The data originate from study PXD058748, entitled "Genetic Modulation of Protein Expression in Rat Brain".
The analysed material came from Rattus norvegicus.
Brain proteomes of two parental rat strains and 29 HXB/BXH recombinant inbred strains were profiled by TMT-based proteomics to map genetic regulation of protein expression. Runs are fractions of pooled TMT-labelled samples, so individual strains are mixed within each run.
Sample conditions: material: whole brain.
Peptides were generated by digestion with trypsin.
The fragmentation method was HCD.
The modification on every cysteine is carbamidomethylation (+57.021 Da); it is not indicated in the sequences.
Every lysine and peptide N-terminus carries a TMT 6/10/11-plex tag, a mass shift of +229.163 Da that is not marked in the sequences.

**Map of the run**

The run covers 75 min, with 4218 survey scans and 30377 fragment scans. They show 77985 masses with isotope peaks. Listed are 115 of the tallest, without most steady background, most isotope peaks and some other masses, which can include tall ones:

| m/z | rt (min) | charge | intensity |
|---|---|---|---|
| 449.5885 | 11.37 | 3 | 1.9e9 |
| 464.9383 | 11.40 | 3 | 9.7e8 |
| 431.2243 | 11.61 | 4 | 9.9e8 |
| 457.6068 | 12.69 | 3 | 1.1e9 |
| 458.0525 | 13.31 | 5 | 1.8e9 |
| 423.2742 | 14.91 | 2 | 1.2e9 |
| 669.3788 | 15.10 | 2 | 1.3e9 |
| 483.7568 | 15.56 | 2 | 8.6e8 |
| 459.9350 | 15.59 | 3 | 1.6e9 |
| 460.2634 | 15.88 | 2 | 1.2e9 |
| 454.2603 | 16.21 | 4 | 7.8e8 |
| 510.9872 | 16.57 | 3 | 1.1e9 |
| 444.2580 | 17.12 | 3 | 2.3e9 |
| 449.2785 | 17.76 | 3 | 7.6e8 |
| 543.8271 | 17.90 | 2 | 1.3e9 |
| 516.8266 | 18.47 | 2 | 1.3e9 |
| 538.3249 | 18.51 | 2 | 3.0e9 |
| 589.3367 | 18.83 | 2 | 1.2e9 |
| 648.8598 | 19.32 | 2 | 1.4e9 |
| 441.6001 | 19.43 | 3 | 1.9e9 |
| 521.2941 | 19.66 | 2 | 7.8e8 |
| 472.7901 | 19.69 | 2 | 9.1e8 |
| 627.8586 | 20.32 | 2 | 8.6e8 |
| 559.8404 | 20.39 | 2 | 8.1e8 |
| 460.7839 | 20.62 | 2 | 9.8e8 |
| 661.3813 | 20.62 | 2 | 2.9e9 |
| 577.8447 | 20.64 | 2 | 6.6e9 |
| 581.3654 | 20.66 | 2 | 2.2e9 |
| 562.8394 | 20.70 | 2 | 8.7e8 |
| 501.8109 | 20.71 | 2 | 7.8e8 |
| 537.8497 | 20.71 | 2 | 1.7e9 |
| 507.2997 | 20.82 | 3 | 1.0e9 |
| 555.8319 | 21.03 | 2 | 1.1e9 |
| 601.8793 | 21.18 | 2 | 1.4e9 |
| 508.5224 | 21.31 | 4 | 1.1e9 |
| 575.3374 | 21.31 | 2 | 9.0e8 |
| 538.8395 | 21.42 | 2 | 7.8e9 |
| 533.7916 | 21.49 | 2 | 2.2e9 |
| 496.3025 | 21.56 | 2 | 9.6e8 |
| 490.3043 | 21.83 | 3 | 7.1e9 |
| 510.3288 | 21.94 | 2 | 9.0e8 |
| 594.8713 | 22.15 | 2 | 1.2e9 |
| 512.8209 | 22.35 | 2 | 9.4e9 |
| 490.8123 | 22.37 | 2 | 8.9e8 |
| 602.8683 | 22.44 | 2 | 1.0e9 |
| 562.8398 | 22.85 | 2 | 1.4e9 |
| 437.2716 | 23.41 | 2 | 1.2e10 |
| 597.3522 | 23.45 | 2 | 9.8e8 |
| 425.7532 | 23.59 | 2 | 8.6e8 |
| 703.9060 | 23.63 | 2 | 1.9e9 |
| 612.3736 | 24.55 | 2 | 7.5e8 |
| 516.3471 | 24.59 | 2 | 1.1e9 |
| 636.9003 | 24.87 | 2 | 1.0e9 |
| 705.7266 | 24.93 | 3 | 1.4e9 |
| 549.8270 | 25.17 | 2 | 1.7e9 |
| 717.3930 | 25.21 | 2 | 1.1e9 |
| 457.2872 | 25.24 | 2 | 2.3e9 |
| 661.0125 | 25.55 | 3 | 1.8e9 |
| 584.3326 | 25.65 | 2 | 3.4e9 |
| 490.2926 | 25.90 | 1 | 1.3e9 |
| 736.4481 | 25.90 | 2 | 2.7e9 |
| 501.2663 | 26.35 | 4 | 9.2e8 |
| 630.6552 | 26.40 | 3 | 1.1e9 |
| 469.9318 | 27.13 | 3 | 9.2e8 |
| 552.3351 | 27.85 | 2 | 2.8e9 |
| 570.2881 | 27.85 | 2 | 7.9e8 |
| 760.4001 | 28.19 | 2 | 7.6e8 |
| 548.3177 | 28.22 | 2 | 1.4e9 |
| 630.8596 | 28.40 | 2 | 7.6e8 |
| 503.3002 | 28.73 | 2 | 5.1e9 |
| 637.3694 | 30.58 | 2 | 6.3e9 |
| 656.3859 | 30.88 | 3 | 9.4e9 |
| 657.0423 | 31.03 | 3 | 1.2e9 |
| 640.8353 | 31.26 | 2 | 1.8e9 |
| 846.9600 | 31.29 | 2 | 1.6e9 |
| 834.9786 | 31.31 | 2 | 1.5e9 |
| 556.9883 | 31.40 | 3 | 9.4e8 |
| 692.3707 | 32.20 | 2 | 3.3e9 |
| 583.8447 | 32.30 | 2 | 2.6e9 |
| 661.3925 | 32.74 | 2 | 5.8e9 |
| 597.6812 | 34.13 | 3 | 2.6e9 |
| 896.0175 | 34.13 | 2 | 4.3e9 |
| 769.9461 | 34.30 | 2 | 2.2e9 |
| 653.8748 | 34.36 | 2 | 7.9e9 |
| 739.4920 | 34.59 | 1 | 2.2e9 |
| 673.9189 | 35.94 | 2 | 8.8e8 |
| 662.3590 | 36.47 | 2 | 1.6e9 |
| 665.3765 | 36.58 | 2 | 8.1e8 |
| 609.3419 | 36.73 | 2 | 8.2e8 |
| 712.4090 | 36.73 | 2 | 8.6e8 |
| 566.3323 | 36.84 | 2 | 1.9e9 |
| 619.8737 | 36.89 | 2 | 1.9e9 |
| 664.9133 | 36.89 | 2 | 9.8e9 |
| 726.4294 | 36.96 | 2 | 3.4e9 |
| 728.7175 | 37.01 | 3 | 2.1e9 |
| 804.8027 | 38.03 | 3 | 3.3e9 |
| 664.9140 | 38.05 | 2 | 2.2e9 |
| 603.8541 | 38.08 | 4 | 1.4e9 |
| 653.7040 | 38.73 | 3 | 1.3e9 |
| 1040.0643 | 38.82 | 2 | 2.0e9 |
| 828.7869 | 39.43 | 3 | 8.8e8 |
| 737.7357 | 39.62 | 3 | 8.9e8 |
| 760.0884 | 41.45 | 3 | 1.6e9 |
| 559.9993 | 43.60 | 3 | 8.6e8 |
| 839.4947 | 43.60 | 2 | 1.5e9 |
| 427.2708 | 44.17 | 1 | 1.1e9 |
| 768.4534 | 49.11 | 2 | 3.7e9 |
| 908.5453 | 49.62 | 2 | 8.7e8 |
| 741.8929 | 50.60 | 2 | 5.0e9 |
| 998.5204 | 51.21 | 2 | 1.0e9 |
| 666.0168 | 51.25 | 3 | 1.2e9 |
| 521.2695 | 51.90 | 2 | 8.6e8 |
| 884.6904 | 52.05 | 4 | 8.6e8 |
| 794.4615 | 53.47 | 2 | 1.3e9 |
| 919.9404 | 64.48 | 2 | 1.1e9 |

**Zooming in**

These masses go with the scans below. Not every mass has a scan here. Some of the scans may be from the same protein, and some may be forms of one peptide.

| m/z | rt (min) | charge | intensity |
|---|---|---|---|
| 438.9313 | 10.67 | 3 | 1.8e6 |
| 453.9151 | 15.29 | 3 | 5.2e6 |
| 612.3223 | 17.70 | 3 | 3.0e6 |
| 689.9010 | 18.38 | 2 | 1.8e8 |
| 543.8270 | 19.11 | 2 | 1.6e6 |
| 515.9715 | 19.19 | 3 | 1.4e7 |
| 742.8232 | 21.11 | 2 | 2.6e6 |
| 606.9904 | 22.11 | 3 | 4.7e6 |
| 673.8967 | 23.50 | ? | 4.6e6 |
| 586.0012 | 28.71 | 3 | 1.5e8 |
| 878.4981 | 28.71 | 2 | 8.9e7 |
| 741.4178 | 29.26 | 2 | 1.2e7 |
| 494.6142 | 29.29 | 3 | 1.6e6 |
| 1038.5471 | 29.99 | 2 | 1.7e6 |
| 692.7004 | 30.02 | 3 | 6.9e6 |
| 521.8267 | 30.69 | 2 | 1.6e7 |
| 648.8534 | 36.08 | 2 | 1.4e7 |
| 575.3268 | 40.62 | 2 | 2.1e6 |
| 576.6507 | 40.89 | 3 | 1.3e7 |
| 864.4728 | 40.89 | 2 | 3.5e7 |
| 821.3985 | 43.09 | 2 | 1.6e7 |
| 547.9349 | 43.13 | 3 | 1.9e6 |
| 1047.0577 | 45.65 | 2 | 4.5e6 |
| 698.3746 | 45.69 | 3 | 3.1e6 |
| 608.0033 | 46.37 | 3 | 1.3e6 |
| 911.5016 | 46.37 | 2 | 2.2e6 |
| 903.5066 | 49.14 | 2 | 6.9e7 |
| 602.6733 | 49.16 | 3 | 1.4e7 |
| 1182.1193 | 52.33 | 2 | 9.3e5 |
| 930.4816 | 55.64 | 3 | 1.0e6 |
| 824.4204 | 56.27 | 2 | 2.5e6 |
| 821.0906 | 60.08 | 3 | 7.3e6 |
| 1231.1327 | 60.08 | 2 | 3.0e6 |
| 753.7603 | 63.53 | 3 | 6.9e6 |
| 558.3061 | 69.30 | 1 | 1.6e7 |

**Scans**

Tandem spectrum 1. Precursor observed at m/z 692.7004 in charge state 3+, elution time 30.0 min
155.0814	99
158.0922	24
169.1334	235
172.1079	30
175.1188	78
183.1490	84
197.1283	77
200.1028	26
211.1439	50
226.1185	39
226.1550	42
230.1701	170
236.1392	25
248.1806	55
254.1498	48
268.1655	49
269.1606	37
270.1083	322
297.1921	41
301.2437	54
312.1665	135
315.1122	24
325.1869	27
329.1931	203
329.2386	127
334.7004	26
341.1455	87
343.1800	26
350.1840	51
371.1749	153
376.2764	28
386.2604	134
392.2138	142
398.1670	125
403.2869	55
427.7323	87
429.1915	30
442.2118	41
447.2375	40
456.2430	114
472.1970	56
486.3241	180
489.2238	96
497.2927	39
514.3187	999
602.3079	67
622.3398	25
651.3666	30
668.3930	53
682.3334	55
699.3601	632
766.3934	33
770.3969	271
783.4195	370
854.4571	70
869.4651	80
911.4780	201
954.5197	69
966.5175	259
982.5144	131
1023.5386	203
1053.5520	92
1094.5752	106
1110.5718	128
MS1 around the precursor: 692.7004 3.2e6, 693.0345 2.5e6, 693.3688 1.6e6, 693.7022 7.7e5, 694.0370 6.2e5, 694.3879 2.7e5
Interpreted peaks:
y1 +R: 175.1188
y3 +PG: 329.1931
y4 +C: 489.2238
y5 +L: 602.3079
y6 +P: 699.3601
y6^2: 350.1840
y7 +A: 770.3969
y8 +V: 869.4651
y9 +P: 966.5175
y10 +G: 1023.5386
y11 +A: 1094.5752
b1 +V: 329.2386
b2 +G: 386.2604
b3 +Q: 514.3187
b5 +PG: 668.3930
b6 +D: 783.4195
b7 +A: 854.4571
b8 +G: 911.4780
b9 +A: 982.5144
b10 +A: 1053.5520
b11 +G: 1110.5718
y1-NH3: 158.0922
y3-NH3: 312.1665
y4-NH3: 472.1970
y6-NH3: 682.3334
b3-NH3: 497.2927
b5-NH3: 651.3666
b6-NH3: 766.3934
a1: 301.2437
a3: 486.3241
a9: 954.5197
internal PG: 155.0814
internal PV-CO: 169.1334
internal PL-CO: 183.1490
internal PV: 197.1283
internal AGA: 200.1028
internal PL: 211.1439
internal QP: 226.1185
internal GPV: 254.1498
internal PVA: 268.1655
internal PGD: 270.1083
internal CPG: 315.1122
internal AGPV: 325.1869
internal PGDA: 341.1455
internal PLC: 371.1749
internal QPGD: 398.1670
internal APLC: 442.2118
whole tag: 230.1701
Likeliest peptide: VGQPGDAGAAGPVAPLCPGR
Reliability: firm, 99%

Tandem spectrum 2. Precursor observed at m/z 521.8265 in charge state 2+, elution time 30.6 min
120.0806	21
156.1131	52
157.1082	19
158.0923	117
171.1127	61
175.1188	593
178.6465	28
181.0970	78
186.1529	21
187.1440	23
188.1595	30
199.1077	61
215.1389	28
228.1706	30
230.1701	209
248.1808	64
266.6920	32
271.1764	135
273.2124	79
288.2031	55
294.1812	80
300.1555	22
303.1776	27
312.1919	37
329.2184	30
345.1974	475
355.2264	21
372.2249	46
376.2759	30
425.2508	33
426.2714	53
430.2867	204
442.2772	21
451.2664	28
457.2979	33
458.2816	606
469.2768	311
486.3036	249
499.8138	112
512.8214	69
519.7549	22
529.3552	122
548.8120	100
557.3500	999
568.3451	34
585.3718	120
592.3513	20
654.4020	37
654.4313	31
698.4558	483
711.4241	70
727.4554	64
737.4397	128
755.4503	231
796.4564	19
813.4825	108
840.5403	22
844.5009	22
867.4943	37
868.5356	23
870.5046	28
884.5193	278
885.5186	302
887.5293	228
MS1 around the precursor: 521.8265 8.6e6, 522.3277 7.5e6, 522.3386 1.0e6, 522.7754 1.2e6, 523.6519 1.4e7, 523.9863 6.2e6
Interpreted peaks:
y1 +R: 175.1188
y2 +L: 288.2031
y4 +PT: 486.3036
y5 +V: 585.3718
y6 +I: 698.4558
b1 +D: 345.1974
b2 +I: 458.2816
b3 +V: 557.3500
b4 +P: 654.4020
b5 +T: 755.4503
b6 +L: 868.5356
y1-H2O: 157.1082
y1-NH3: 158.0923
y2-NH3: 271.1764
y3-NH3: 372.2249
y4-NH3: 469.2768
y5-NH3: 568.3451
b5-H2O: 737.4397
a2: 430.2867
a3: 529.3552
a5: 727.4554
a6: 840.5403
p-H2O^2: 512.8214
internal PT-CO: 171.1127
internal PT-H2O: 181.0970
internal TL-CO: 187.1440
internal PT: 199.1077
internal TL: 215.1389
internal PTL-H2O: 294.1812
internal PTL: 312.1919
whole tag: 230.1701
Likeliest peptide: DIVPTLR
Reliability: firm, 99%

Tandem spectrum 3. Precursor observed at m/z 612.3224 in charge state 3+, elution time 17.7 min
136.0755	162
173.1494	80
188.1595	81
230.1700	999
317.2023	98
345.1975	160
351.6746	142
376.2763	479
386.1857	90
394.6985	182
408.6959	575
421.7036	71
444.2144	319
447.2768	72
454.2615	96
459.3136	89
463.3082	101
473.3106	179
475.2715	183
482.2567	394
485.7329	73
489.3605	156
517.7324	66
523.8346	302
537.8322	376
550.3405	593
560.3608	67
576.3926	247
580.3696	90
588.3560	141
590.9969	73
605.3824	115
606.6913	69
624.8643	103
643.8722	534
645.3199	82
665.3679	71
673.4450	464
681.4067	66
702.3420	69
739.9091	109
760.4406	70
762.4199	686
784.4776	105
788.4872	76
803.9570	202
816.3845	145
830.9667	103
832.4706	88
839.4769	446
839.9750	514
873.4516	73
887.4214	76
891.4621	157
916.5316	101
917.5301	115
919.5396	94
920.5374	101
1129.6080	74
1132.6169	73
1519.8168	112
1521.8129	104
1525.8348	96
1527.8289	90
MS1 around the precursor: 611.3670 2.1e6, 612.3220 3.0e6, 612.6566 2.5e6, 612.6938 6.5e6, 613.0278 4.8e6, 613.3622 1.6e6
Interpreted peaks:
y1 +K: 376.2763
y2 +I: 489.3605
y3 +S: 576.3926
y4 +P: 673.4450
b1 +D: 345.1975
b2 +H: 482.2567
b3 +Y: 645.3199
b4 +G: 702.3420
b4^2: 351.6746
b5 +N: 816.3845
b5^2: 408.6959
b6 +A: 887.4214
b6^2: 444.2144
b7^2 +M(ox): 517.7324
y5-NH3: 784.4776
a1: 317.2023
a2: 454.2615
immonium Y: 136.0755
whole tag: 230.1700
Likeliest peptide: DHYGNAM(ox)QPSIK
Reliability: firm, 99%

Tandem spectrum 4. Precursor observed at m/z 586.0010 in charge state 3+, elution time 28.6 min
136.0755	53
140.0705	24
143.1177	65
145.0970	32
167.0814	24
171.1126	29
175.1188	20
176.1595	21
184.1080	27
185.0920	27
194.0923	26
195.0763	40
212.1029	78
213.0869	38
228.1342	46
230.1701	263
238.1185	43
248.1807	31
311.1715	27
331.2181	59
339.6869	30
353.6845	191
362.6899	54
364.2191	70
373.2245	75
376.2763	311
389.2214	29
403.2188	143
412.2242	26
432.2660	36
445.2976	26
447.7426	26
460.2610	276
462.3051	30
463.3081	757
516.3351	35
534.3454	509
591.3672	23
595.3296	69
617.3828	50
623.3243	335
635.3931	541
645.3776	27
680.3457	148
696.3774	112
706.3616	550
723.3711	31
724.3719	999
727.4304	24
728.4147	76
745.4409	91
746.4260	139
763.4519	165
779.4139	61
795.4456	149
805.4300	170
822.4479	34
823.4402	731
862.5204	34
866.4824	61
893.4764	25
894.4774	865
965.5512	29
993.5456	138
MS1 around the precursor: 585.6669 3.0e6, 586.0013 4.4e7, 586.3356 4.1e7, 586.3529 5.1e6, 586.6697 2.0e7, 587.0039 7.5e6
Interpreted peaks:
y1 +K: 376.2763
y2 +S: 463.3081
y3 +A: 534.3454
y4 +T: 635.3931
y5 +Q: 763.4519
y6 +V: 862.5204
b1 +T: 331.2181
b2 +E: 460.2610
b3 +Y: 623.3243
b4 +T: 724.3719
b5 +V: 823.4402
b6 +A: 894.4774
b7 +V: 993.5456
y2-H2O: 445.2976
y3-H2O: 516.3351
y4-H2O: 617.3828
y5-H2O: 745.4409
y5-NH3: 746.4260
y5-H2O^2: 373.2245
b4-H2O: 706.3616
b5-H2O: 805.4300
a2: 432.2660
a3: 595.3296
a4: 696.3774
a5: 795.4456
a6: 866.4824
a7: 965.5512
internal VA-CO: 143.1177
internal VA: 171.1126
internal VQ: 228.1342
immonium Y: 136.0755
whole tag: 230.1701
Likeliest peptide: TEYTVAVQTASK
Reliability: firm, 99%

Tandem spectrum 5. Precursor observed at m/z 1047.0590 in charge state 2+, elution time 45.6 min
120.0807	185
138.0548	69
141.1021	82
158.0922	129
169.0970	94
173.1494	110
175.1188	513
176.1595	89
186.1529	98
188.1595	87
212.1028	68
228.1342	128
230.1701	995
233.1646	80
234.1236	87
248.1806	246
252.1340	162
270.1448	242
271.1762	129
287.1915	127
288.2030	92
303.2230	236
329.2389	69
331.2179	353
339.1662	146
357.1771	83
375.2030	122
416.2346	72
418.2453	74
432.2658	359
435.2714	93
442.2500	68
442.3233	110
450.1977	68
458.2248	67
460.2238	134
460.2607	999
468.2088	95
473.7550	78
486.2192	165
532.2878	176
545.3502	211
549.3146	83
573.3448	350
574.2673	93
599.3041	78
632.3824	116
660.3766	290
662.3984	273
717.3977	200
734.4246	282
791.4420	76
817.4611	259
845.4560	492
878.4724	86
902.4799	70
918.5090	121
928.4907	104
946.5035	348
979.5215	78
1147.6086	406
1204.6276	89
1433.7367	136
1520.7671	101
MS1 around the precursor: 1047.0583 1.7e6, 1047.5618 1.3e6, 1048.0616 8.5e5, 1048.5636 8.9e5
Interpreted peaks:
y1 +R: 175.1188
y2 +L: 288.2030
y3 +F: 435.2714
y4 +N: 549.3146
y5 +L: 662.3984
y6 +E: 791.4420
y7 +S: 878.4724
y8 +T: 979.5215
y10 +PA: 1147.6086
y13 +GQT: 1433.7367
y14 +S: 1520.7671
b1 +T: 331.2179
b2 +E: 460.2607
b3 +L: 573.3448
b4 +S: 660.3766
b5 +G: 717.3977
b6 +Q: 845.4560
b7 +T: 946.5035
y1-NH3: 158.0922
y2-NH3: 271.1762
y3-NH3: 418.2453
y4-NH3: 532.2878
b2-H2O: 442.2500
b7-H2O: 928.4907
a1: 303.2230
a2: 432.2658
a3: 545.3502
a4: 632.3824
a6: 817.4611
a7: 918.5090
internal PA-CO: 141.1021
internal PA: 169.0970
internal LN: 228.1342
internal TPA-H2O: 252.1340
internal TPA: 270.1448
internal ELN-H2O: 339.1662
internal ELN: 357.1771
internal LNF: 375.2030
internal PATSE: 486.2192
internal PATSEL: 599.3041
immonium F: 120.0807
whole tag: 230.1701
Likeliest peptide: TELSGQTPATSELNFLR
Reliability: firm, 99%

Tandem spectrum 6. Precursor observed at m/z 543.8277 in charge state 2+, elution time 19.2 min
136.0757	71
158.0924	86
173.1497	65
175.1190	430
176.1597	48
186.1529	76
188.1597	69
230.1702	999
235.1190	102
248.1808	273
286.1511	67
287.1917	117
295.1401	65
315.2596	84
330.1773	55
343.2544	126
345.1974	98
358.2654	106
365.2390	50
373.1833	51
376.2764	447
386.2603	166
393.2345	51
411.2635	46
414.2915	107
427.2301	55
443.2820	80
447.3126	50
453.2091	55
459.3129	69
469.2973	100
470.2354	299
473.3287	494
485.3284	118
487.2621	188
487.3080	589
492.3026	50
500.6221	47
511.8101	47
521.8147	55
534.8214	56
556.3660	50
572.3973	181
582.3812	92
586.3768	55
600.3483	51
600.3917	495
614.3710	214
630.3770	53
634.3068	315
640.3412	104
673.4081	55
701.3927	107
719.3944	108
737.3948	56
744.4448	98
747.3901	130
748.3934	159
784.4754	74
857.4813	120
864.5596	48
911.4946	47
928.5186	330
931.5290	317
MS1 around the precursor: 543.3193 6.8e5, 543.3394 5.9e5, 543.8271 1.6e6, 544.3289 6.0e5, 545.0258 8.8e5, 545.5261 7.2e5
Interpreted peaks:
y1 +R: 175.1190
y4 +PSQ: 487.2621
y5 +I: 600.3483
y6 +T: 701.3927
b1 +G: 287.1917
b2 +V: 386.2603
b3 +T: 487.3080
b4 +I: 600.3917
b6 +PS: 784.4754
y1-NH3: 158.0924
y2-NH3: 286.1511
y3-NH3: 373.1833
y4-NH3: 470.2354
b3-H2O: 469.2973
b4-H2O: 582.3812
a2: 358.2654
a3: 459.3129
a4: 572.3973
p-H2O^2: 534.8214
internal VTIP: 411.2635
whole tag: 230.1702
Likeliest peptide: GVTIPSQR
Reliability: firm, 99%

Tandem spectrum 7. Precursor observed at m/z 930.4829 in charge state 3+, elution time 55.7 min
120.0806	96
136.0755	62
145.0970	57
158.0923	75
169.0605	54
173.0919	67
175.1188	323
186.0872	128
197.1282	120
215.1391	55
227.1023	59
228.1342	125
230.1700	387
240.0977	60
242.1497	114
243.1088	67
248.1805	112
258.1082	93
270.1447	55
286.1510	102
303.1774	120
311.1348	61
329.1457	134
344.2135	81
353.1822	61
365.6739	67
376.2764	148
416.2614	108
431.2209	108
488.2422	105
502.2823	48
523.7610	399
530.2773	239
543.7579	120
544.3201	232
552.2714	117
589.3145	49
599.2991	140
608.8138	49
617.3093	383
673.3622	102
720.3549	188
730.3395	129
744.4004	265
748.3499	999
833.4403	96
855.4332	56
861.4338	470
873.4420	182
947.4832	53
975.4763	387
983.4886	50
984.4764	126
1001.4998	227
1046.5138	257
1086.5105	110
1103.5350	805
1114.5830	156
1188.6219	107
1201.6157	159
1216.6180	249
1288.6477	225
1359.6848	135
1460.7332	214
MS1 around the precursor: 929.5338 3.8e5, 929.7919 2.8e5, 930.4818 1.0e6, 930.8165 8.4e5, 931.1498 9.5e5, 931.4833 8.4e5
Interpreted peaks:
y1 +R: 175.1188
y2 +Q: 303.1774
y3 +L: 416.2614
y4 +Q: 544.3201
y5 +E: 673.3622
y6 +A: 744.4004
y7 +E: 873.4420
y8 +Q: 1001.4998
y9 +L: 1114.5830
y10 +S: 1201.6157
y11 +S: 1288.6477
y12 +A: 1359.6848
y13 +T: 1460.7332
b1 +N: 344.2135
b3 +GE: 530.2773
b4 +S: 617.3093
b5 +M: 748.3499
b6 +L: 861.4338
b7 +N: 975.4763
b8 +A: 1046.5138
b9 +G: 1103.5350
b10 +L: 1216.6180
y1-NH3: 158.0923
y2-NH3: 286.1510
y7-H2O: 855.4332
y8-H2O: 983.4886
y8-NH3: 984.4764
b4-H2O: 599.2991
b5-H2O: 730.3395
b9-NH3: 1086.5105
a3: 502.2823
a4: 589.3145
a5: 720.3549
a6: 833.4403
a7: 947.4832
a10: 1188.6219
internal TA-CO: 145.0970
internal TA: 173.0919
internal NA: 186.0872
internal IT-H2O: 197.1282
internal IT: 215.1391
internal LN: 228.1342
internal QE-H2O: 240.0977
internal LQ: 242.1497
internal NAG: 243.1088
internal QE: 258.1082
internal QEA-H2O: 311.1348
internal QEA: 329.1457
whole tag: 230.1700
Likeliest peptide: NGESMLNAGLITASSLQEAEQLQR
Reliability: firm, 99%

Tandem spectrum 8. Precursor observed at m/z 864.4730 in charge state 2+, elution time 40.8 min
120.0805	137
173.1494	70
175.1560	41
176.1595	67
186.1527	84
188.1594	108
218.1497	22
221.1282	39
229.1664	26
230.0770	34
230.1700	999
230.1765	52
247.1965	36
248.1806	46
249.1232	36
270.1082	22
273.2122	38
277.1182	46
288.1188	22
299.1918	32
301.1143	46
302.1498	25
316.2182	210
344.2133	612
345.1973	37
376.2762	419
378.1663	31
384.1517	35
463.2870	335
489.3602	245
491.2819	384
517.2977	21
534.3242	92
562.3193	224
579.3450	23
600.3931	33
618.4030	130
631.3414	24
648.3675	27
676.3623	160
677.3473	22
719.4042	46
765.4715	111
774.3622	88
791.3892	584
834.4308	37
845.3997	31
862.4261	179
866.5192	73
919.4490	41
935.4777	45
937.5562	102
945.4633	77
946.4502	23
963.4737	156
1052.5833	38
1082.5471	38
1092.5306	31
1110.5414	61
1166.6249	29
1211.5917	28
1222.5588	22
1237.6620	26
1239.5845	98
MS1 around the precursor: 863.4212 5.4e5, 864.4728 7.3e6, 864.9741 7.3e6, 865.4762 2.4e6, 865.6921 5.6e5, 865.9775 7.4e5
Interpreted peaks:
y1 +K: 376.2762
y2 +I: 489.3602
y3 +E: 618.4030
y4 +F: 765.4715
y5 +T: 866.5192
y6 +A: 937.5562
y7 +D: 1052.5833
y8 +N: 1166.6249
y9 +A: 1237.6620
b1 +N: 344.2133
b2 +F: 491.2819
b3 +A: 562.3193
b4 +N: 676.3623
b5 +D: 791.3892
b6 +A: 862.4261
b7 +T: 963.4737
b8 +F: 1110.5414
b9 +E: 1239.5845
y3-H2O: 600.3931
b5-NH3: 774.3622
b6-NH3: 845.3997
b7-H2O: 945.4633
b7-NH3: 946.4502
b8-H2O: 1092.5306
b9-NH3: 1222.5588
a1: 316.2182
a2: 463.2870
a3: 534.3242
a4: 648.3675
a6: 834.4308
a7: 935.4777
a8: 1082.5471
a9: 1211.5917
internal TF-CO: 221.1282
internal ND: 230.0770
internal TF: 249.1232
internal DAT-H2O: 270.1082
internal FE: 277.1182
internal DAT: 288.1188
internal AND: 301.1143
internal TFE: 378.1663
immonium F: 120.0805
whole tag: 230.1700
Likeliest peptide: NFANDATFEIK
Reliability: firm, 99%

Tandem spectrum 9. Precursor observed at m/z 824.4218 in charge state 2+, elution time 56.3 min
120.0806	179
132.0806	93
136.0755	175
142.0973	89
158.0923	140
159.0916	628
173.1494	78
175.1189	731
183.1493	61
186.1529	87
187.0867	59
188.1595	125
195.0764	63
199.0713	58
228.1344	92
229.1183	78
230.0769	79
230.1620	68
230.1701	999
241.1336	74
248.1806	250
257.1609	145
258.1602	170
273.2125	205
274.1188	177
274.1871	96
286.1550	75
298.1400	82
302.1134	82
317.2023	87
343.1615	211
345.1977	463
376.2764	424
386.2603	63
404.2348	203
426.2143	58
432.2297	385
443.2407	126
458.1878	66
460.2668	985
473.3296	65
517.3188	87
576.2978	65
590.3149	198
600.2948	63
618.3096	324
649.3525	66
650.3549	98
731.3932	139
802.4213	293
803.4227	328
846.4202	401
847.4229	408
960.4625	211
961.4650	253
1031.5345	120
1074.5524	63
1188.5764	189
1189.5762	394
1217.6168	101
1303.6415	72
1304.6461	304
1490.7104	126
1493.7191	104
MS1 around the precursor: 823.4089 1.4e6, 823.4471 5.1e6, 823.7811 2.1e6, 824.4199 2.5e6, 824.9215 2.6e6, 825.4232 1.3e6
Interpreted peaks:
y1 +R: 175.1189
y2 +V: 274.1871
y3 +W: 460.2668
y6 +NID: 802.4213
y10: 1303.6415
b1 +D: 345.1977
b2 +S: 432.2297
b3 +W: 618.3096
b4 +L: 731.3932
b5 +D: 846.4202
b6 +N: 960.4625
b8 +ID: 1188.5764
y1-NH3: 158.0923
y2-NH3: 257.1609
y3-NH3: 443.2407
b3-H2O: 600.2948
a1: 317.2023
a2: 404.2348
a3: 590.3149
internal NI: 228.1344
internal LD: 229.1183
internal DN: 230.0769
internal WV-CO: 258.1602
internal SW: 274.1188
internal WV: 286.1550
internal DW: 302.1134
internal LDN: 343.1615
internal DNID: 458.1878
immonium W: 159.0916
whole tag: 230.1701
b5 iso1: 847.4229
b6 iso1: 961.4650
Likeliest peptide: DSWLDNIDWVR
Reliability: firm, 99%

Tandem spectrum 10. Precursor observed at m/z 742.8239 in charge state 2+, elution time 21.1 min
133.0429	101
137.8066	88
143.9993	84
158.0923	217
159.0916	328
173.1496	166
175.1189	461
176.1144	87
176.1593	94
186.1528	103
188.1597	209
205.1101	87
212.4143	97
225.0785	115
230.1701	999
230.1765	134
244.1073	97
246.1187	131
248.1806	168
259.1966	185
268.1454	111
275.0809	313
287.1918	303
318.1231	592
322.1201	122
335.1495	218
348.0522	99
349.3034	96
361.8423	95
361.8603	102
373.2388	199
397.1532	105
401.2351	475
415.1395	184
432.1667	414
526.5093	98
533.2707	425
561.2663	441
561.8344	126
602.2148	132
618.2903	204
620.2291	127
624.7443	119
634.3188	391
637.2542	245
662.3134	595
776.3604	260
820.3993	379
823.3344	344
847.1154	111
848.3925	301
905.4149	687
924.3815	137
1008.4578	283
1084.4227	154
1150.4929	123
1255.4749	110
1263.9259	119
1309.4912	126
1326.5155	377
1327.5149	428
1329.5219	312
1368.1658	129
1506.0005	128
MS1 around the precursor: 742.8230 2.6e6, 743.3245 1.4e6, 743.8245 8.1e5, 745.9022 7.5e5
Interpreted peaks:
y1 +R: 175.1189
y2 +C: 335.1495
y5 +GMN: 637.2542
y6 +W: 823.3344
y7 +T: 924.3815
y8 +C: 1084.4227
b1 +G: 287.1918
b2 +N: 401.2351
b3 +C: 561.2663
b4 +T: 662.3134
b5 +W: 848.3925
b6 +G: 905.4149
b8 +MN: 1150.4929
y1-NH3: 158.0923
y2-NH3: 318.1231
y3-NH3: 432.1667
y5-NH3: 620.2291
a1: 259.1966
a2: 373.2388
a3: 533.2707
a4: 634.3188
a5: 820.3993
internal WG: 244.1073
internal NC: 275.0809
immonium C(cam): 133.0429
immonium W: 159.0916
whole tag: 230.1701
Likeliest peptide: GNCTWGMNCR
Reliability: firm, 99%

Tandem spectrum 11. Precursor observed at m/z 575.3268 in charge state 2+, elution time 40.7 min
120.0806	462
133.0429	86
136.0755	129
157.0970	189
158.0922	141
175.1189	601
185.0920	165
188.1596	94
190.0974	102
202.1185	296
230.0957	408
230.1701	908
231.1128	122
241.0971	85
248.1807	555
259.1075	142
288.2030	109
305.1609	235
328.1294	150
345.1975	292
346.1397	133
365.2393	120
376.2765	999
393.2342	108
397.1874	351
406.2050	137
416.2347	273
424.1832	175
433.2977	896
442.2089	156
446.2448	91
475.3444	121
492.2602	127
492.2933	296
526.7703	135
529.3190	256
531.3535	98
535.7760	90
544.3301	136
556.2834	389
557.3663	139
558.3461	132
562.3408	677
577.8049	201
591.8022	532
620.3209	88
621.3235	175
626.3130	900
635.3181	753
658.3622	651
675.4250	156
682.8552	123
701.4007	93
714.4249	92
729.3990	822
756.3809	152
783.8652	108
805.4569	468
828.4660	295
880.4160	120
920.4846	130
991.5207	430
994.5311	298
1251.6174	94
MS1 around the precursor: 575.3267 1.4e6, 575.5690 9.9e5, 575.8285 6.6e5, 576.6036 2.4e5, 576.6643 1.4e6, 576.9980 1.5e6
Interpreted peaks:
y1 +R: 175.1189
y4 +AVF: 492.2933
y7 +ALE: 805.4569
b1 +D: 345.1975
b2 +A: 416.2347
b3 +L: 529.3190
b4 +E: 658.3622
b5 +A: 729.3990
b6 +V: 828.4660
y1-NH3: 158.0922
y2-NH3: 305.1609
a5: 701.4007
immonium F: 120.0806
whole tag: 230.1701
Likeliest peptide: DALEAVFR
Reliability: firm, 99%

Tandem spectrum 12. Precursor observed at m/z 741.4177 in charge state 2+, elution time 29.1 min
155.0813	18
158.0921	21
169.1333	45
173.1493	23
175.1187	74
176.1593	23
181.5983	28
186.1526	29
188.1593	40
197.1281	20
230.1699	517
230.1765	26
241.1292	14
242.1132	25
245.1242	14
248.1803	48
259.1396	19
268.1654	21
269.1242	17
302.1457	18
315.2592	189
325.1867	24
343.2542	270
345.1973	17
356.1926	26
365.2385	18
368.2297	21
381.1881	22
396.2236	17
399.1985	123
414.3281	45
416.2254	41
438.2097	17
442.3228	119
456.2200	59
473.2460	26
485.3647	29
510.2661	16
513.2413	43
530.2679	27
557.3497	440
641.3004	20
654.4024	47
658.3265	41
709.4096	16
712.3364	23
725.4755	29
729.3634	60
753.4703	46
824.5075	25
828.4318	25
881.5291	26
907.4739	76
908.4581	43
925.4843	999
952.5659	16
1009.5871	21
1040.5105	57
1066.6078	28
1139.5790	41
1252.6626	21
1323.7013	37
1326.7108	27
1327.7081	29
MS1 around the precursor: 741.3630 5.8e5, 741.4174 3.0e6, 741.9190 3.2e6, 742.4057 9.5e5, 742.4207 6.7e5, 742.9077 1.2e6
Interpreted peaks:
y1 +R: 175.1187
y4 +PGS: 416.2254
y5 +G: 473.2460
y6 +G: 530.2679
y8 +GA: 658.3265
y9 +A: 729.3634
y10 +V: 828.4318
y11 +P: 925.4843
y12 +D: 1040.5105
y13 +V: 1139.5790
b1 +L: 343.2542
b2 +V: 442.3228
b3 +D: 557.3497
b4 +P: 654.4024
b5 +V: 753.4703
b6 +A: 824.5075
b7 +G: 881.5291
b8 +A: 952.5659
b9 +G: 1009.5871
b10 +G: 1066.6078
y1-NH3: 158.0921
y2-NH3: 245.1242
y3-NH3: 302.1457
y4-NH3: 399.1985
y5-NH3: 456.2200
y6-NH3: 513.2413
y8-NH3: 641.3004
y9-NH3: 712.3364
y11-H2O: 907.4739
y11-NH3: 908.4581
a1: 315.2592
a2: 414.3281
a5: 725.4755
internal GP: 155.0813
internal PV-CO: 169.1333
internal PV: 197.1281
internal PGS: 242.1132
internal PVA: 268.1654
internal GGPG: 269.1242
internal PVAG: 325.1867
internal PVAGA: 396.2236
whole tag: 230.1699
Likeliest peptide: LVDPVAGAGGPGSR
Reliability: firm, 99%

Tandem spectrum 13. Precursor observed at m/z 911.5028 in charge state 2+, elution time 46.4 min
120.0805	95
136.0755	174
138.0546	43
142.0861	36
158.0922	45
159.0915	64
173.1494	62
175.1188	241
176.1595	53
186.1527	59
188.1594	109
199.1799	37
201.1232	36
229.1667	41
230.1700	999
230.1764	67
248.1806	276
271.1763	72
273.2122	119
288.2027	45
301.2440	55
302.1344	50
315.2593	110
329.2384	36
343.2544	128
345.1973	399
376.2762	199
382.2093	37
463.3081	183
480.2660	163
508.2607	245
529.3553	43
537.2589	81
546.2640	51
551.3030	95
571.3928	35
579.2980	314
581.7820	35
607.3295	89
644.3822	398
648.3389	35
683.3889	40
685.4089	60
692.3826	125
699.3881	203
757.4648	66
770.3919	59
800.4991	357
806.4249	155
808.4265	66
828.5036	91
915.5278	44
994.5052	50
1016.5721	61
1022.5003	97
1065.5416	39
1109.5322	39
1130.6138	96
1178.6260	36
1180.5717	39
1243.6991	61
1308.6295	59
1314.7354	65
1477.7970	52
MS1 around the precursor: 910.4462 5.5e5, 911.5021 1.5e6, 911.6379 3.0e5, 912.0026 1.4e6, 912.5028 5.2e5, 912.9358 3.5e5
Interpreted peaks:
y1 +R: 175.1188
y2 +I: 288.2027
y5 +GLL: 571.3928
y8 +SAA: 800.4991
y9 +D: 915.5278
y10 +T: 1016.5721
y11 +N: 1130.6138
y12 +L: 1243.6991
y13 +A: 1314.7354
y14 +Y: 1477.7970
b1 +D: 345.1973
b2 +Y: 508.2607
b3 +A: 579.2980
b4 +L: 692.3826
b5 +N: 806.4249
b7 +TD: 1022.5003
b8 +S: 1109.5322
b9 +A: 1180.5717
b11 +AG: 1308.6295
y1-NH3: 158.0922
y2-NH3: 271.1763
a2: 480.2660
a3: 551.3030
a7: 994.5052
immonium Y: 136.0755
whole tag: 230.1700
Likeliest peptide: DYALNTDSAAGLLIR
Reliability: firm, 99%

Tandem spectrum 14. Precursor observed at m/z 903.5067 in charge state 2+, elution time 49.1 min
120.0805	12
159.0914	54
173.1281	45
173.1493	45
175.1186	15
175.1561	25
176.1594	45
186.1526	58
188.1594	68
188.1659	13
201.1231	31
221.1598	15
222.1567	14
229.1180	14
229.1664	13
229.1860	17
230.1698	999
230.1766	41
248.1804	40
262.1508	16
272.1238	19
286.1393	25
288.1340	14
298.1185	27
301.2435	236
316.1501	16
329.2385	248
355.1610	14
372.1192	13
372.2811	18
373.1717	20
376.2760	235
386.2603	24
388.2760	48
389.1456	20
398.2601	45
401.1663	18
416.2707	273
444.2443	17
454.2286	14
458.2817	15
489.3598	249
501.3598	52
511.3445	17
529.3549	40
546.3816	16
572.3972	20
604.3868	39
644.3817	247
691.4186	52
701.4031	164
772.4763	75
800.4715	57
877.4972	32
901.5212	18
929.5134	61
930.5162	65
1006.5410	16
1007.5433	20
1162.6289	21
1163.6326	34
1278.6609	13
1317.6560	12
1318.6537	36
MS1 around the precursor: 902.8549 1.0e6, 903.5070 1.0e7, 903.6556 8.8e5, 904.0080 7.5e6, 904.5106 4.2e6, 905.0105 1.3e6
Interpreted peaks:
y1 +K: 376.2760
y2 +I: 489.3598
y3 +D: 604.3868
y4 +S: 691.4186
y5 +W: 877.4972
y6 +E: 1006.5410
y8 +GV: 1162.6289
b1 +V: 329.2385
b2 +S: 416.2707
b3 +I: 529.3549
b4 +D: 644.3817
b5 +G: 701.4031
b6 +V: 800.4715
b7 +E: 929.5134
b10 +WSD: 1317.6560
b2-H2O: 398.2601
b3-H2O: 511.3445
a1: 301.2435
a2: 388.2760
a3: 501.3598
a6: 772.4763
a7: 901.5212
internal SI-CO: 173.1281
internal SI: 201.1231
internal ID: 229.1180
internal DGV: 272.1238
internal IDG: 286.1393
internal SID: 316.1501
internal SIDG: 373.1717
internal WSD: 389.1456
internal DGVE: 401.1663
immonium W: 159.0914
whole tag: 230.1698
b7 iso1: 930.5162
y6 iso1: 1007.5433
Likeliest peptide: VSIDGVEWSDIK
Reliability: firm, 99%

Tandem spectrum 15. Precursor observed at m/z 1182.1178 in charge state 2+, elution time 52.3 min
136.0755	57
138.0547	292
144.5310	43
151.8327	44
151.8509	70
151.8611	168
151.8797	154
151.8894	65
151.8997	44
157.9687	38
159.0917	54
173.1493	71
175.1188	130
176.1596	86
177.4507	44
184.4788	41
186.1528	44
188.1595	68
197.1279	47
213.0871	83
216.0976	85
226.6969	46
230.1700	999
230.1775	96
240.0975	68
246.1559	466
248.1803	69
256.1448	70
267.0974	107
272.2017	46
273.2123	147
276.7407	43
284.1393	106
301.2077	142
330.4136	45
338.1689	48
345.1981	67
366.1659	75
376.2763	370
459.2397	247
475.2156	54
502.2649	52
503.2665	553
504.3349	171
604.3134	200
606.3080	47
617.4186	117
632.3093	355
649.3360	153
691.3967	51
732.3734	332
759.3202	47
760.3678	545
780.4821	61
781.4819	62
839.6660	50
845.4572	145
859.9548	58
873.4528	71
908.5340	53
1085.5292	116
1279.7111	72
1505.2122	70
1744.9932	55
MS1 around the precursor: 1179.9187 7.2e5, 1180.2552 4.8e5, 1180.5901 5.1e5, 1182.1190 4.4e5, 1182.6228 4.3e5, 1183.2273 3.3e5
Interpreted peaks:
y1 +K: 376.2763
y2 +Q: 504.3349
y3 +L: 617.4186
y4 +Y: 780.4821
y5 +Q: 908.5340
b1 +A: 301.2077
b3 +SD: 503.2665
b4 +E: 632.3093
b5 +Q: 760.3678
b6 +I: 873.4528
b8 +PD: 1085.5292
a1: 273.2123
a4: 604.3134
a5: 732.3734
a6: 845.4572
immonium Y: 136.0755
immonium W: 159.0917
whole tag: 230.1700
y4 iso1: 781.4819
Likeliest peptide: ASDEQIPDPWSQYLQK
Reliability: firm, 99%

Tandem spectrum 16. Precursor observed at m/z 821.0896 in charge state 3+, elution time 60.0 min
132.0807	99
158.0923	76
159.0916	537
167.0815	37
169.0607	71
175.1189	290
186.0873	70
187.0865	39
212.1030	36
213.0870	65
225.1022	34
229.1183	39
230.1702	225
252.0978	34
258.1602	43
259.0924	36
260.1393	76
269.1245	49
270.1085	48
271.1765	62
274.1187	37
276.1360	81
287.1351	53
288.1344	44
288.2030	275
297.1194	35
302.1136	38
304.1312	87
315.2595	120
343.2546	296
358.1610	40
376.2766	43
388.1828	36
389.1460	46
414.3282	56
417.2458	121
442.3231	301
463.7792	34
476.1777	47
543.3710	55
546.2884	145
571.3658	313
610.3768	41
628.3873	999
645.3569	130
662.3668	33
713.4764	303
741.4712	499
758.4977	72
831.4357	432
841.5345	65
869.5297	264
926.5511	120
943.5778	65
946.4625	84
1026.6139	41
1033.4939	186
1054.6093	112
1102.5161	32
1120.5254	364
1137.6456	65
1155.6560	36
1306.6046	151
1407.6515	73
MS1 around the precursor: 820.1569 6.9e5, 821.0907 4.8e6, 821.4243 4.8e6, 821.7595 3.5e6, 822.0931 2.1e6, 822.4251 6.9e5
Interpreted peaks:
y1 +R: 175.1189
y2 +L: 288.2030
y3 +E: 417.2458
y4 +E: 546.2884
y5 +V: 645.3569
y6 +W: 831.4357
y7 +D: 946.4625
y8 +S: 1033.4939
y9 +S: 1120.5254
y10 +W: 1306.6046
y11 +T: 1407.6515
b1 +L: 343.2546
b2 +V: 442.3231
b3 +E: 571.3658
b4 +G: 628.3873
b5 +L: 741.4712
b6 +Q: 869.5297
b7 +G: 926.5511
b8 +Q: 1054.6093
b9 +T: 1155.6560
y1-NH3: 158.0923
y2-NH3: 271.1765
y9-H2O: 1102.5161
b4-H2O: 610.3768
b9-H2O: 1137.6456
a1: 315.2595
a2: 414.3282
a3: 543.3710
a5: 713.4764
a6: 841.5345
a8: 1026.6139
internal QG: 186.0873
internal VE: 229.1183
internal EE: 259.0924
internal TW-CO: 260.1393
internal GQT-H2O: 269.1245
internal WS: 274.1187
internal GQT: 287.1351
internal TW: 288.1344
internal DW: 302.1136
internal VEE: 358.1610
internal SDW: 389.1460
internal WSSD: 476.1777
immonium W: 159.0916
whole tag: 230.1702
Likeliest peptide: LVEGLQGQTWSSDWVEELR
Reliability: firm, 99%

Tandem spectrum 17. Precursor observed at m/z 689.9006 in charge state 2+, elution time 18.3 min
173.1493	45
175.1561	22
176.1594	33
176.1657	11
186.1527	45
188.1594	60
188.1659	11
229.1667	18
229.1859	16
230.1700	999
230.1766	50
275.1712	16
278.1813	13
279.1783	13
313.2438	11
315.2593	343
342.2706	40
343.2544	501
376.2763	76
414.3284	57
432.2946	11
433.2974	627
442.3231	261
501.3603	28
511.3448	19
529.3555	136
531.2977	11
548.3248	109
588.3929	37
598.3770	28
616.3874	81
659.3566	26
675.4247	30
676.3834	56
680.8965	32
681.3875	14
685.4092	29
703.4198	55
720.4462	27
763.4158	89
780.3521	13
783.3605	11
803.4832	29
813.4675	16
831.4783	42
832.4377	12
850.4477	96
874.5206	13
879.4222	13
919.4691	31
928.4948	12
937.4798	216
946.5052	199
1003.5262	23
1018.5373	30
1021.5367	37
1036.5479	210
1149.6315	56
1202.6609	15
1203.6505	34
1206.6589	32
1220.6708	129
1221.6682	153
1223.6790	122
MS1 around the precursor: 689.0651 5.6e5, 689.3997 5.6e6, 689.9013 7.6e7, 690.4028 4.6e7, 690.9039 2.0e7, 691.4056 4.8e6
Interpreted peaks:
y1 +K: 376.2763
y2 +G: 433.2974
y3 +D: 548.3248
y4 +Q: 676.3834
y5 +S: 763.4158
y6 +S: 850.4477
y7 +S: 937.4798
y8 +V: 1036.5479
b1 +I: 343.2544
b2 +V: 442.3231
b3 +S: 529.3555
b4 +S: 616.3874
b5 +S: 703.4198
b6 +Q: 831.4783
b7 +D: 946.5052
b8 +G: 1003.5262
y3-NH3: 531.2977
y4-NH3: 659.3566
y6-H2O: 832.4377
y7-H2O: 919.4691
y8-H2O: 1018.5373
b3-H2O: 511.3448
b4-H2O: 598.3770
b5-H2O: 685.4092
b6-H2O: 813.4675
b7-H2O: 928.4948
a1: 315.2593
a2: 414.3284
a3: 501.3603
a4: 588.3929
a5: 675.4247
a6: 803.4832
p-H2O^2: 680.8965
p-NH3^2: 681.3875
whole tag: 230.1700
Likeliest peptide: IVSSSQDGK
Reliability: firm, 99%

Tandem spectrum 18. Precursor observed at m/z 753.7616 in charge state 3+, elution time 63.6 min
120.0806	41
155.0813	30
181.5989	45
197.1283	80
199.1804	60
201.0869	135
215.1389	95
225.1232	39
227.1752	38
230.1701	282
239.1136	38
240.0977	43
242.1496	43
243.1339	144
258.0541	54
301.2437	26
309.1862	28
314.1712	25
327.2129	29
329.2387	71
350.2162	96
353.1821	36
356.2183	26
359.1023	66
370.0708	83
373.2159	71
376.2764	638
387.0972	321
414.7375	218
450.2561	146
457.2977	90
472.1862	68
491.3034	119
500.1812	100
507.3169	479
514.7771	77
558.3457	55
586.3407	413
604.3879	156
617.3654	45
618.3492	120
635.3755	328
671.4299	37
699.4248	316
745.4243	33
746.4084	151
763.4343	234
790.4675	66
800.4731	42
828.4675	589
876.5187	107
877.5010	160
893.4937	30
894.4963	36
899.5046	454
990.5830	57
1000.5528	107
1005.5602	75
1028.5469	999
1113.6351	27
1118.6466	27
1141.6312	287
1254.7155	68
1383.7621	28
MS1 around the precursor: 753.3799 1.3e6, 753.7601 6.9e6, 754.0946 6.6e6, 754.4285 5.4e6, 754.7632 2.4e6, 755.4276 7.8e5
Interpreted peaks:
y1 +K: 376.2764
y2 +M: 507.3169
y3 +Q: 635.3755
y4 +Q: 763.4343
y5 +L: 876.5187
y6 +E: 1005.5602
y7 +L: 1118.6466
b1 +V: 329.2387
b2 +Q: 457.2977
b3 +E: 586.3407
b4 +L: 699.4248
b5 +E: 828.4675
b6 +A: 899.5046
b7 +E: 1028.5469
b8 +L: 1141.6312
b9 +L: 1254.7155
b10 +E: 1383.7621
y3-H2O: 617.3654
y3-NH3: 618.3492
y4-H2O: 745.4243
y4-NH3: 746.4084
a1: 301.2437
a3: 558.3457
a4: 671.4299
a5: 800.4731
a7: 1000.5528
a8: 1113.6351
internal LL-CO: 199.1804
internal EA: 201.0869
internal EL-CO: 215.1389
internal EL-H2O: 225.1232
internal LL: 227.1752
internal LQ: 242.1496
internal EL: 243.1339
internal LEA: 314.1712
internal ELL: 356.2183
whole tag: 230.1701
Likeliest peptide: VQELEAELLELQQMK
Reliability: firm, 99%

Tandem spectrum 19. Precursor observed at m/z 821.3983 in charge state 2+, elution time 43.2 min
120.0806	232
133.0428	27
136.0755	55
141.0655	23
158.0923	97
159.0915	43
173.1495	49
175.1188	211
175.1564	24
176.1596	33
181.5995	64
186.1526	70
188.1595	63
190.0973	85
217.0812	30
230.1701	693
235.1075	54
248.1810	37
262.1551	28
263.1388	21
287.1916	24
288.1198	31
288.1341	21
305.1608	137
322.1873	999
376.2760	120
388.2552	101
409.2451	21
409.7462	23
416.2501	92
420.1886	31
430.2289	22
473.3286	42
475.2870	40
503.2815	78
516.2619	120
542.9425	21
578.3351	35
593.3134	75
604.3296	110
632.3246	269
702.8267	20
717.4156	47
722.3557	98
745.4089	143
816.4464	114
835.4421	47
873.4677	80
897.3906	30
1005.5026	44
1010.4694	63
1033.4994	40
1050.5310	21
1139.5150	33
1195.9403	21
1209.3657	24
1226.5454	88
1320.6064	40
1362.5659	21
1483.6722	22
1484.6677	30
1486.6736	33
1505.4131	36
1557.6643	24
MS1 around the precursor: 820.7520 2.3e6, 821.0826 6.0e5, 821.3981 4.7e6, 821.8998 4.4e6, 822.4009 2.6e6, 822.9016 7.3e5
Interpreted peaks:
y1 +R: 175.1188
y2 +F: 322.1873
y8: 897.3906
y9 +L: 1010.4694
y10 +E: 1139.5150
y11 +S: 1226.5454
b1 +W: 416.2501
b2 +S: 503.2815
b3 +E: 632.3246
b4 +L: 745.4089
b5 +A: 816.4464
b6 +G: 873.4677
b7 +C: 1033.4994
b10 +TAD: 1320.6064
y1-NH3: 158.0923
y2-NH3: 305.1608
y3-NH3: 420.1886
a1: 388.2552
a2: 475.2870
a3: 604.3296
a4: 717.4156
a7: 1005.5026
internal SE: 217.0812
internal TAD: 288.1198
immonium F: 120.0806
immonium C(cam): 133.0428
immonium W: 159.0915
whole tag: 230.1701
Likeliest peptide: WSELAGCTADFR
Reliability: firm, 99%

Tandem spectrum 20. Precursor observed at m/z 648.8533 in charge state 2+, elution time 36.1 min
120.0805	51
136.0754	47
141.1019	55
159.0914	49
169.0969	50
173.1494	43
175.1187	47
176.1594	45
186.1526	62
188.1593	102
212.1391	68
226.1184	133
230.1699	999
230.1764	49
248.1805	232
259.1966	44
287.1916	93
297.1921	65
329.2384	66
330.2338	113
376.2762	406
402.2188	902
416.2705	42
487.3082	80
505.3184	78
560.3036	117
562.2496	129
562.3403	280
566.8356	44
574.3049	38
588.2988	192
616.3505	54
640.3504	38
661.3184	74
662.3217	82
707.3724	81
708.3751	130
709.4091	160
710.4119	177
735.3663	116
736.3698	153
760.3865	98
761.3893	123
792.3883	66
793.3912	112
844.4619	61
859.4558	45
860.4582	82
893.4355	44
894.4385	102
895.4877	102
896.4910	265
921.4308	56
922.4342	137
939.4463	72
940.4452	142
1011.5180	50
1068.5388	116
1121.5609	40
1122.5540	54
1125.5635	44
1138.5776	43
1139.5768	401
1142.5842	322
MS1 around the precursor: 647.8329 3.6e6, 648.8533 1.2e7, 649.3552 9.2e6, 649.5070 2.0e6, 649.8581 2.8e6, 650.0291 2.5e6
Interpreted peaks:
y1 +K: 376.2762
y2 +E: 505.3184
y3 +G: 562.3403
y4 +F: 709.4091
y5 +W: 895.4877
b1 +G: 287.1916
b2 +D: 402.2188
b3 +W: 588.2988
b4 +F: 735.3663
b5 +G: 792.3883
b6 +E: 921.4308
y2-H2O: 487.3082
a1: 259.1966
a3: 560.3036
a4: 707.3724
a6: 893.4355
immonium F: 120.0805
immonium W: 159.0914
whole tag: 230.1699
Likeliest peptide: GDWFGEK
Reliability: firm, 99%

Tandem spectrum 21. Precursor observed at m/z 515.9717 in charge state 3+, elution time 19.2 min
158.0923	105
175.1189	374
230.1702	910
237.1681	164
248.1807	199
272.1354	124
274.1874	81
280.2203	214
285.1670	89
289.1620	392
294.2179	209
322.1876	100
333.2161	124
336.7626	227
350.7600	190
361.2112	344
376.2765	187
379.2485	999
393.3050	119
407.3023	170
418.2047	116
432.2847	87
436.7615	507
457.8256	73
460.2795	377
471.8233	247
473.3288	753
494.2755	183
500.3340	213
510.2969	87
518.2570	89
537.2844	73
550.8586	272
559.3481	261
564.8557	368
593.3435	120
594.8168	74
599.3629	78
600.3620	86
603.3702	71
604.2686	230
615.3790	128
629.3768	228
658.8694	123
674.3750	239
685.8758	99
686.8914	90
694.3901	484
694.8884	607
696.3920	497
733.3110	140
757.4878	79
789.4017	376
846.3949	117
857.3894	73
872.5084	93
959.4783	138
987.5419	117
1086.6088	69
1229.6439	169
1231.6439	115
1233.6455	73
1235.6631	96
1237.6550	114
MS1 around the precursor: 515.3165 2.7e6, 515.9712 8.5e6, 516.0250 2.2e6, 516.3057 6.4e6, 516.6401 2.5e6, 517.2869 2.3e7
Interpreted peaks:
y1 +R: 175.1189
y2 +N: 289.1620
y3 +E: 418.2047
y5 +GE: 604.2686
y6 +E: 733.3110
y7 +L: 846.3949
y8 +L: 959.4783
b1^2 +K: 294.2179
b2^2 +L: 350.7600
b3^2 +L: 407.3023
b4^2 +E: 471.8233
b5^2 +G: 500.3340
b6^2 +E: 564.8557
b7^2 +E: 629.3768
y1-NH3: 158.0923
y2-NH3: 272.1354
p-NH3^3: 510.2969
whole tag: 230.1702
Likeliest peptide: KLLEGEENR
Reliability: firm, 99%

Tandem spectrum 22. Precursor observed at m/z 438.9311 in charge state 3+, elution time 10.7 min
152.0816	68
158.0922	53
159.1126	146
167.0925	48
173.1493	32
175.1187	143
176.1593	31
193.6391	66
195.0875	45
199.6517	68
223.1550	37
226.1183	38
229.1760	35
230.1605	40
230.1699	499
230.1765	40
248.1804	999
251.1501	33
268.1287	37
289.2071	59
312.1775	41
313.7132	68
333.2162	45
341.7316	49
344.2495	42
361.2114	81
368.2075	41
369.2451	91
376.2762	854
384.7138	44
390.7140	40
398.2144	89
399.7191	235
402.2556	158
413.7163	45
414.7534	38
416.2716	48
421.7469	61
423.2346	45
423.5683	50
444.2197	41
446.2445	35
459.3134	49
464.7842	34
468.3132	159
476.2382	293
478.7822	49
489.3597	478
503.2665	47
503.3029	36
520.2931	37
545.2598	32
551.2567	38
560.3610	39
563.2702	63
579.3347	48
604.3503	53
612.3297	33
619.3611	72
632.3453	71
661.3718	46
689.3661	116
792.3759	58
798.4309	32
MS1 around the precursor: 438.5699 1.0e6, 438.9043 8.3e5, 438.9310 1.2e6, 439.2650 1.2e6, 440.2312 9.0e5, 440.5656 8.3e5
Interpreted peaks:
y1 +K: 376.2762
y2 +L: 489.3597
y3^2 +H: 313.7132
b2 +SV: 416.2716
b3 +S: 503.3029
b4 +E: 632.3453
b5 +G: 689.3661
b6^2 +H: 413.7163
a1: 289.2071
a4: 604.3503
a5: 661.3718
whole tag: 230.1699
Likeliest peptide: SVSEGHLK
Reliability: firm, 99%

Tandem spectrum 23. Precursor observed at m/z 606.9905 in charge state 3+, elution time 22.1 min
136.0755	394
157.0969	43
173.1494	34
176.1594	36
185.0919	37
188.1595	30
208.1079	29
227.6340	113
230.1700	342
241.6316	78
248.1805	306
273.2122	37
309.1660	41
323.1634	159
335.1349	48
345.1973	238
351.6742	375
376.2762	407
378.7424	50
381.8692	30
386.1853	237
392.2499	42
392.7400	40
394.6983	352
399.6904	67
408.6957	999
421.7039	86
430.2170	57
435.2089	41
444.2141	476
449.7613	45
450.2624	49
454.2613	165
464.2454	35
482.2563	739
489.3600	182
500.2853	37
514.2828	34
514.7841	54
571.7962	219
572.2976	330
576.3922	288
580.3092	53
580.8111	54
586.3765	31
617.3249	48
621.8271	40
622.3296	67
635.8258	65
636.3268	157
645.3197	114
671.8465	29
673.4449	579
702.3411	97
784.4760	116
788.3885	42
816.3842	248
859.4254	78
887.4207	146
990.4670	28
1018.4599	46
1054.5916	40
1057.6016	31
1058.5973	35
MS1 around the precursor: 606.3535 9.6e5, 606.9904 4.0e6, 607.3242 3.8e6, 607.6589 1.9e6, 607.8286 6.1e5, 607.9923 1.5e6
Against scan 3, this peptide measures about 16.00 Da lighter. The peaks in common include scan 3's b5, b5^2, b6, b6^2, y1, y2, y3 and y4.
Interpreted peaks:
y1 +K: 376.2762
y2 +I: 489.3600
y3 +S: 576.3922
y4 +P: 673.4449
b1 +D: 345.1973
b2 +H: 482.2563
b2^2: 241.6316
b3 +Y: 645.3197
b3^2: 323.1634
b4 +G: 702.3411
b4^2: 351.6742
b5 +N: 816.3842
b5^2: 408.6957
b6 +A: 887.4207
b6^2: 444.2141
b7 +M: 1018.4599
y5-NH3: 784.4760
y5-H2O^2: 392.2499
y5-NH3^2: 392.7400
b2-H2O: 464.2454
b5-H2O^2: 399.6904
b6-H2O^2: 435.2089
a2: 454.2613
a3: 617.3249
a5: 788.3885
a6: 859.4254
a7: 990.4670
internal PS-CO: 157.0969
internal PS: 185.0919
internal YGN: 335.1349
immonium Y: 136.0755
whole tag: 230.1700
Likeliest peptide: DHYGNAMQPSIK
Reliability: firm, 99%

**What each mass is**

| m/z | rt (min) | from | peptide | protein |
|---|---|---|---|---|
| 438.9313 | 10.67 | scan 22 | SVSEGHLK | Gfap |
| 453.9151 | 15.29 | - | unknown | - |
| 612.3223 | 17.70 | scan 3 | DHYGNAM(ox)QPSIK | Phyhipl |
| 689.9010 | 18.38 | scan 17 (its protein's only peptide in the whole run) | IVSSSQDGK | Gnb5 (rests on one peptide) |
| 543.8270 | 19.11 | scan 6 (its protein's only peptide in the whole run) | GVTIPSQR | Pten (rests on one peptide) |
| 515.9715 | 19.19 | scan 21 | KLLEGEENR | Gfap |
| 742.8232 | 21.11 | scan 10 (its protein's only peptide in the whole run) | GNCTWGMNCR | Zc3h18 (rests on one peptide) |
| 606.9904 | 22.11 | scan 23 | DHYGNAMQPSIK | Phyhipl |
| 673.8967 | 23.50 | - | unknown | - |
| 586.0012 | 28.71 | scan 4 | TEYTVAVQTASK | Phyhipl |
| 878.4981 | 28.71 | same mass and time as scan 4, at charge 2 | TEYTVAVQTASK | Phyhipl |
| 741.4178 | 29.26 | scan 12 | LVDPVAGAGGPGSR | Cd2bp2 |
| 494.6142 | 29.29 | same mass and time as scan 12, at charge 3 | LVDPVAGAGGPGSR | Cd2bp2 |
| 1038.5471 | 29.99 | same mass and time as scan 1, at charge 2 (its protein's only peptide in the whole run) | VGQPGDAGAAGPVAPLCPGR | Ahsg (rests on one peptide) |
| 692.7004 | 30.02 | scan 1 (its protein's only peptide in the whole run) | VGQPGDAGAAGPVAPLCPGR | Ahsg (rests on one peptide) |
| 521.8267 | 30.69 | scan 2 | DIVPTLR | Ilvbl |
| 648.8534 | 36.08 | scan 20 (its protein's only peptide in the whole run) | GDWFGEK | Prkg1 (rests on one peptide) |
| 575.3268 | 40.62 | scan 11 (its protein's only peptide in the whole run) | DALEAVFR | Dnaaf3 (rests on one peptide) |
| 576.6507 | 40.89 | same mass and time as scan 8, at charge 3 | NFANDATFEIK | Pdha1 |
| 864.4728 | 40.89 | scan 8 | NFANDATFEIK | Pdha1 |
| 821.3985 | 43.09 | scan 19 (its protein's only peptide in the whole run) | WSELAGCTADFR | Lman2 (rests on one peptide) |
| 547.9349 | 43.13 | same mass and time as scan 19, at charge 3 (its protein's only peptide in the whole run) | WSELAGCTADFR | Lman2 (rests on one peptide) |
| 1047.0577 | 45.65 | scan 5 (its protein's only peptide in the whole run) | TELSGQTPATSELNFLR | Frmd5 (rests on one peptide) |
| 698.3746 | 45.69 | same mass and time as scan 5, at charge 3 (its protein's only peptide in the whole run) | TELSGQTPATSELNFLR | Frmd5 (rests on one peptide) |
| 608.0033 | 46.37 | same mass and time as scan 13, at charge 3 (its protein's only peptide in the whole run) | DYALNTDSAAGLLIR | a variant or close relative of Ralgapb (rests on one peptide) |
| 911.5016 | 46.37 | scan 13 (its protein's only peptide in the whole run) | DYALNTDSAAGLLIR | a variant or close relative of Ralgapb (rests on one peptide) |
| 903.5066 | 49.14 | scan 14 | VSIDGVEWSDIK | Pacs1 |
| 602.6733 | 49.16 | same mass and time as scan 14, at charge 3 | VSIDGVEWSDIK | Pacs1 |
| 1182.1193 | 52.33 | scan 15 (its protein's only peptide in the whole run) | ASDEQIPDPWSQYLQK | Trappc8 (rests on one peptide) |
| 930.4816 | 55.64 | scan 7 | NGESMLNAGLITASSLQEAEQLQR | Trio |
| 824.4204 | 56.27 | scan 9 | DSWLDNIDWVR | Cd2bp2 |
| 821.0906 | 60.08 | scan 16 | LVEGLQGQTWSSDWVEELR | Ilvbl |
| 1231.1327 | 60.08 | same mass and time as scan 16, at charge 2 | LVEGLQGQTWSSDWVEELR | Ilvbl |
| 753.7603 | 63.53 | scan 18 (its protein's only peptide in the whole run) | VQELEAELLELQQMK | Cdr2l (rests on one peptide) |
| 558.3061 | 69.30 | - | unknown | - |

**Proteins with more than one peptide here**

- Scans 2 and 16: 2 peptides of 2-hydroxyacyl-CoA lyase 2 (Ilvbl, A6K931). These scans cover residues 224-230 and 445-463 of its 672 residues.
- Scans 3, 4 and 23: 2 peptides of Phytanoyl-CoA hydroxylase-interacting protein-like (Phyhipl, Q6AYN4). These scans cover residues 127-138 and 199-210 of its 375 residues.
- Scans 9 and 12: 2 peptides of CD2 antigen cytoplasmic tail-binding protein 2 (Cd2bp2, F7FJA7). These scans cover residues 27-40 and 115-125 of its 340 residues.
- Scans 21 and 22: 2 peptides of Glial fibrillary acidic protein (Gfap, P47819). These scans cover residues 366-374 and 396-403 of its 430 residues.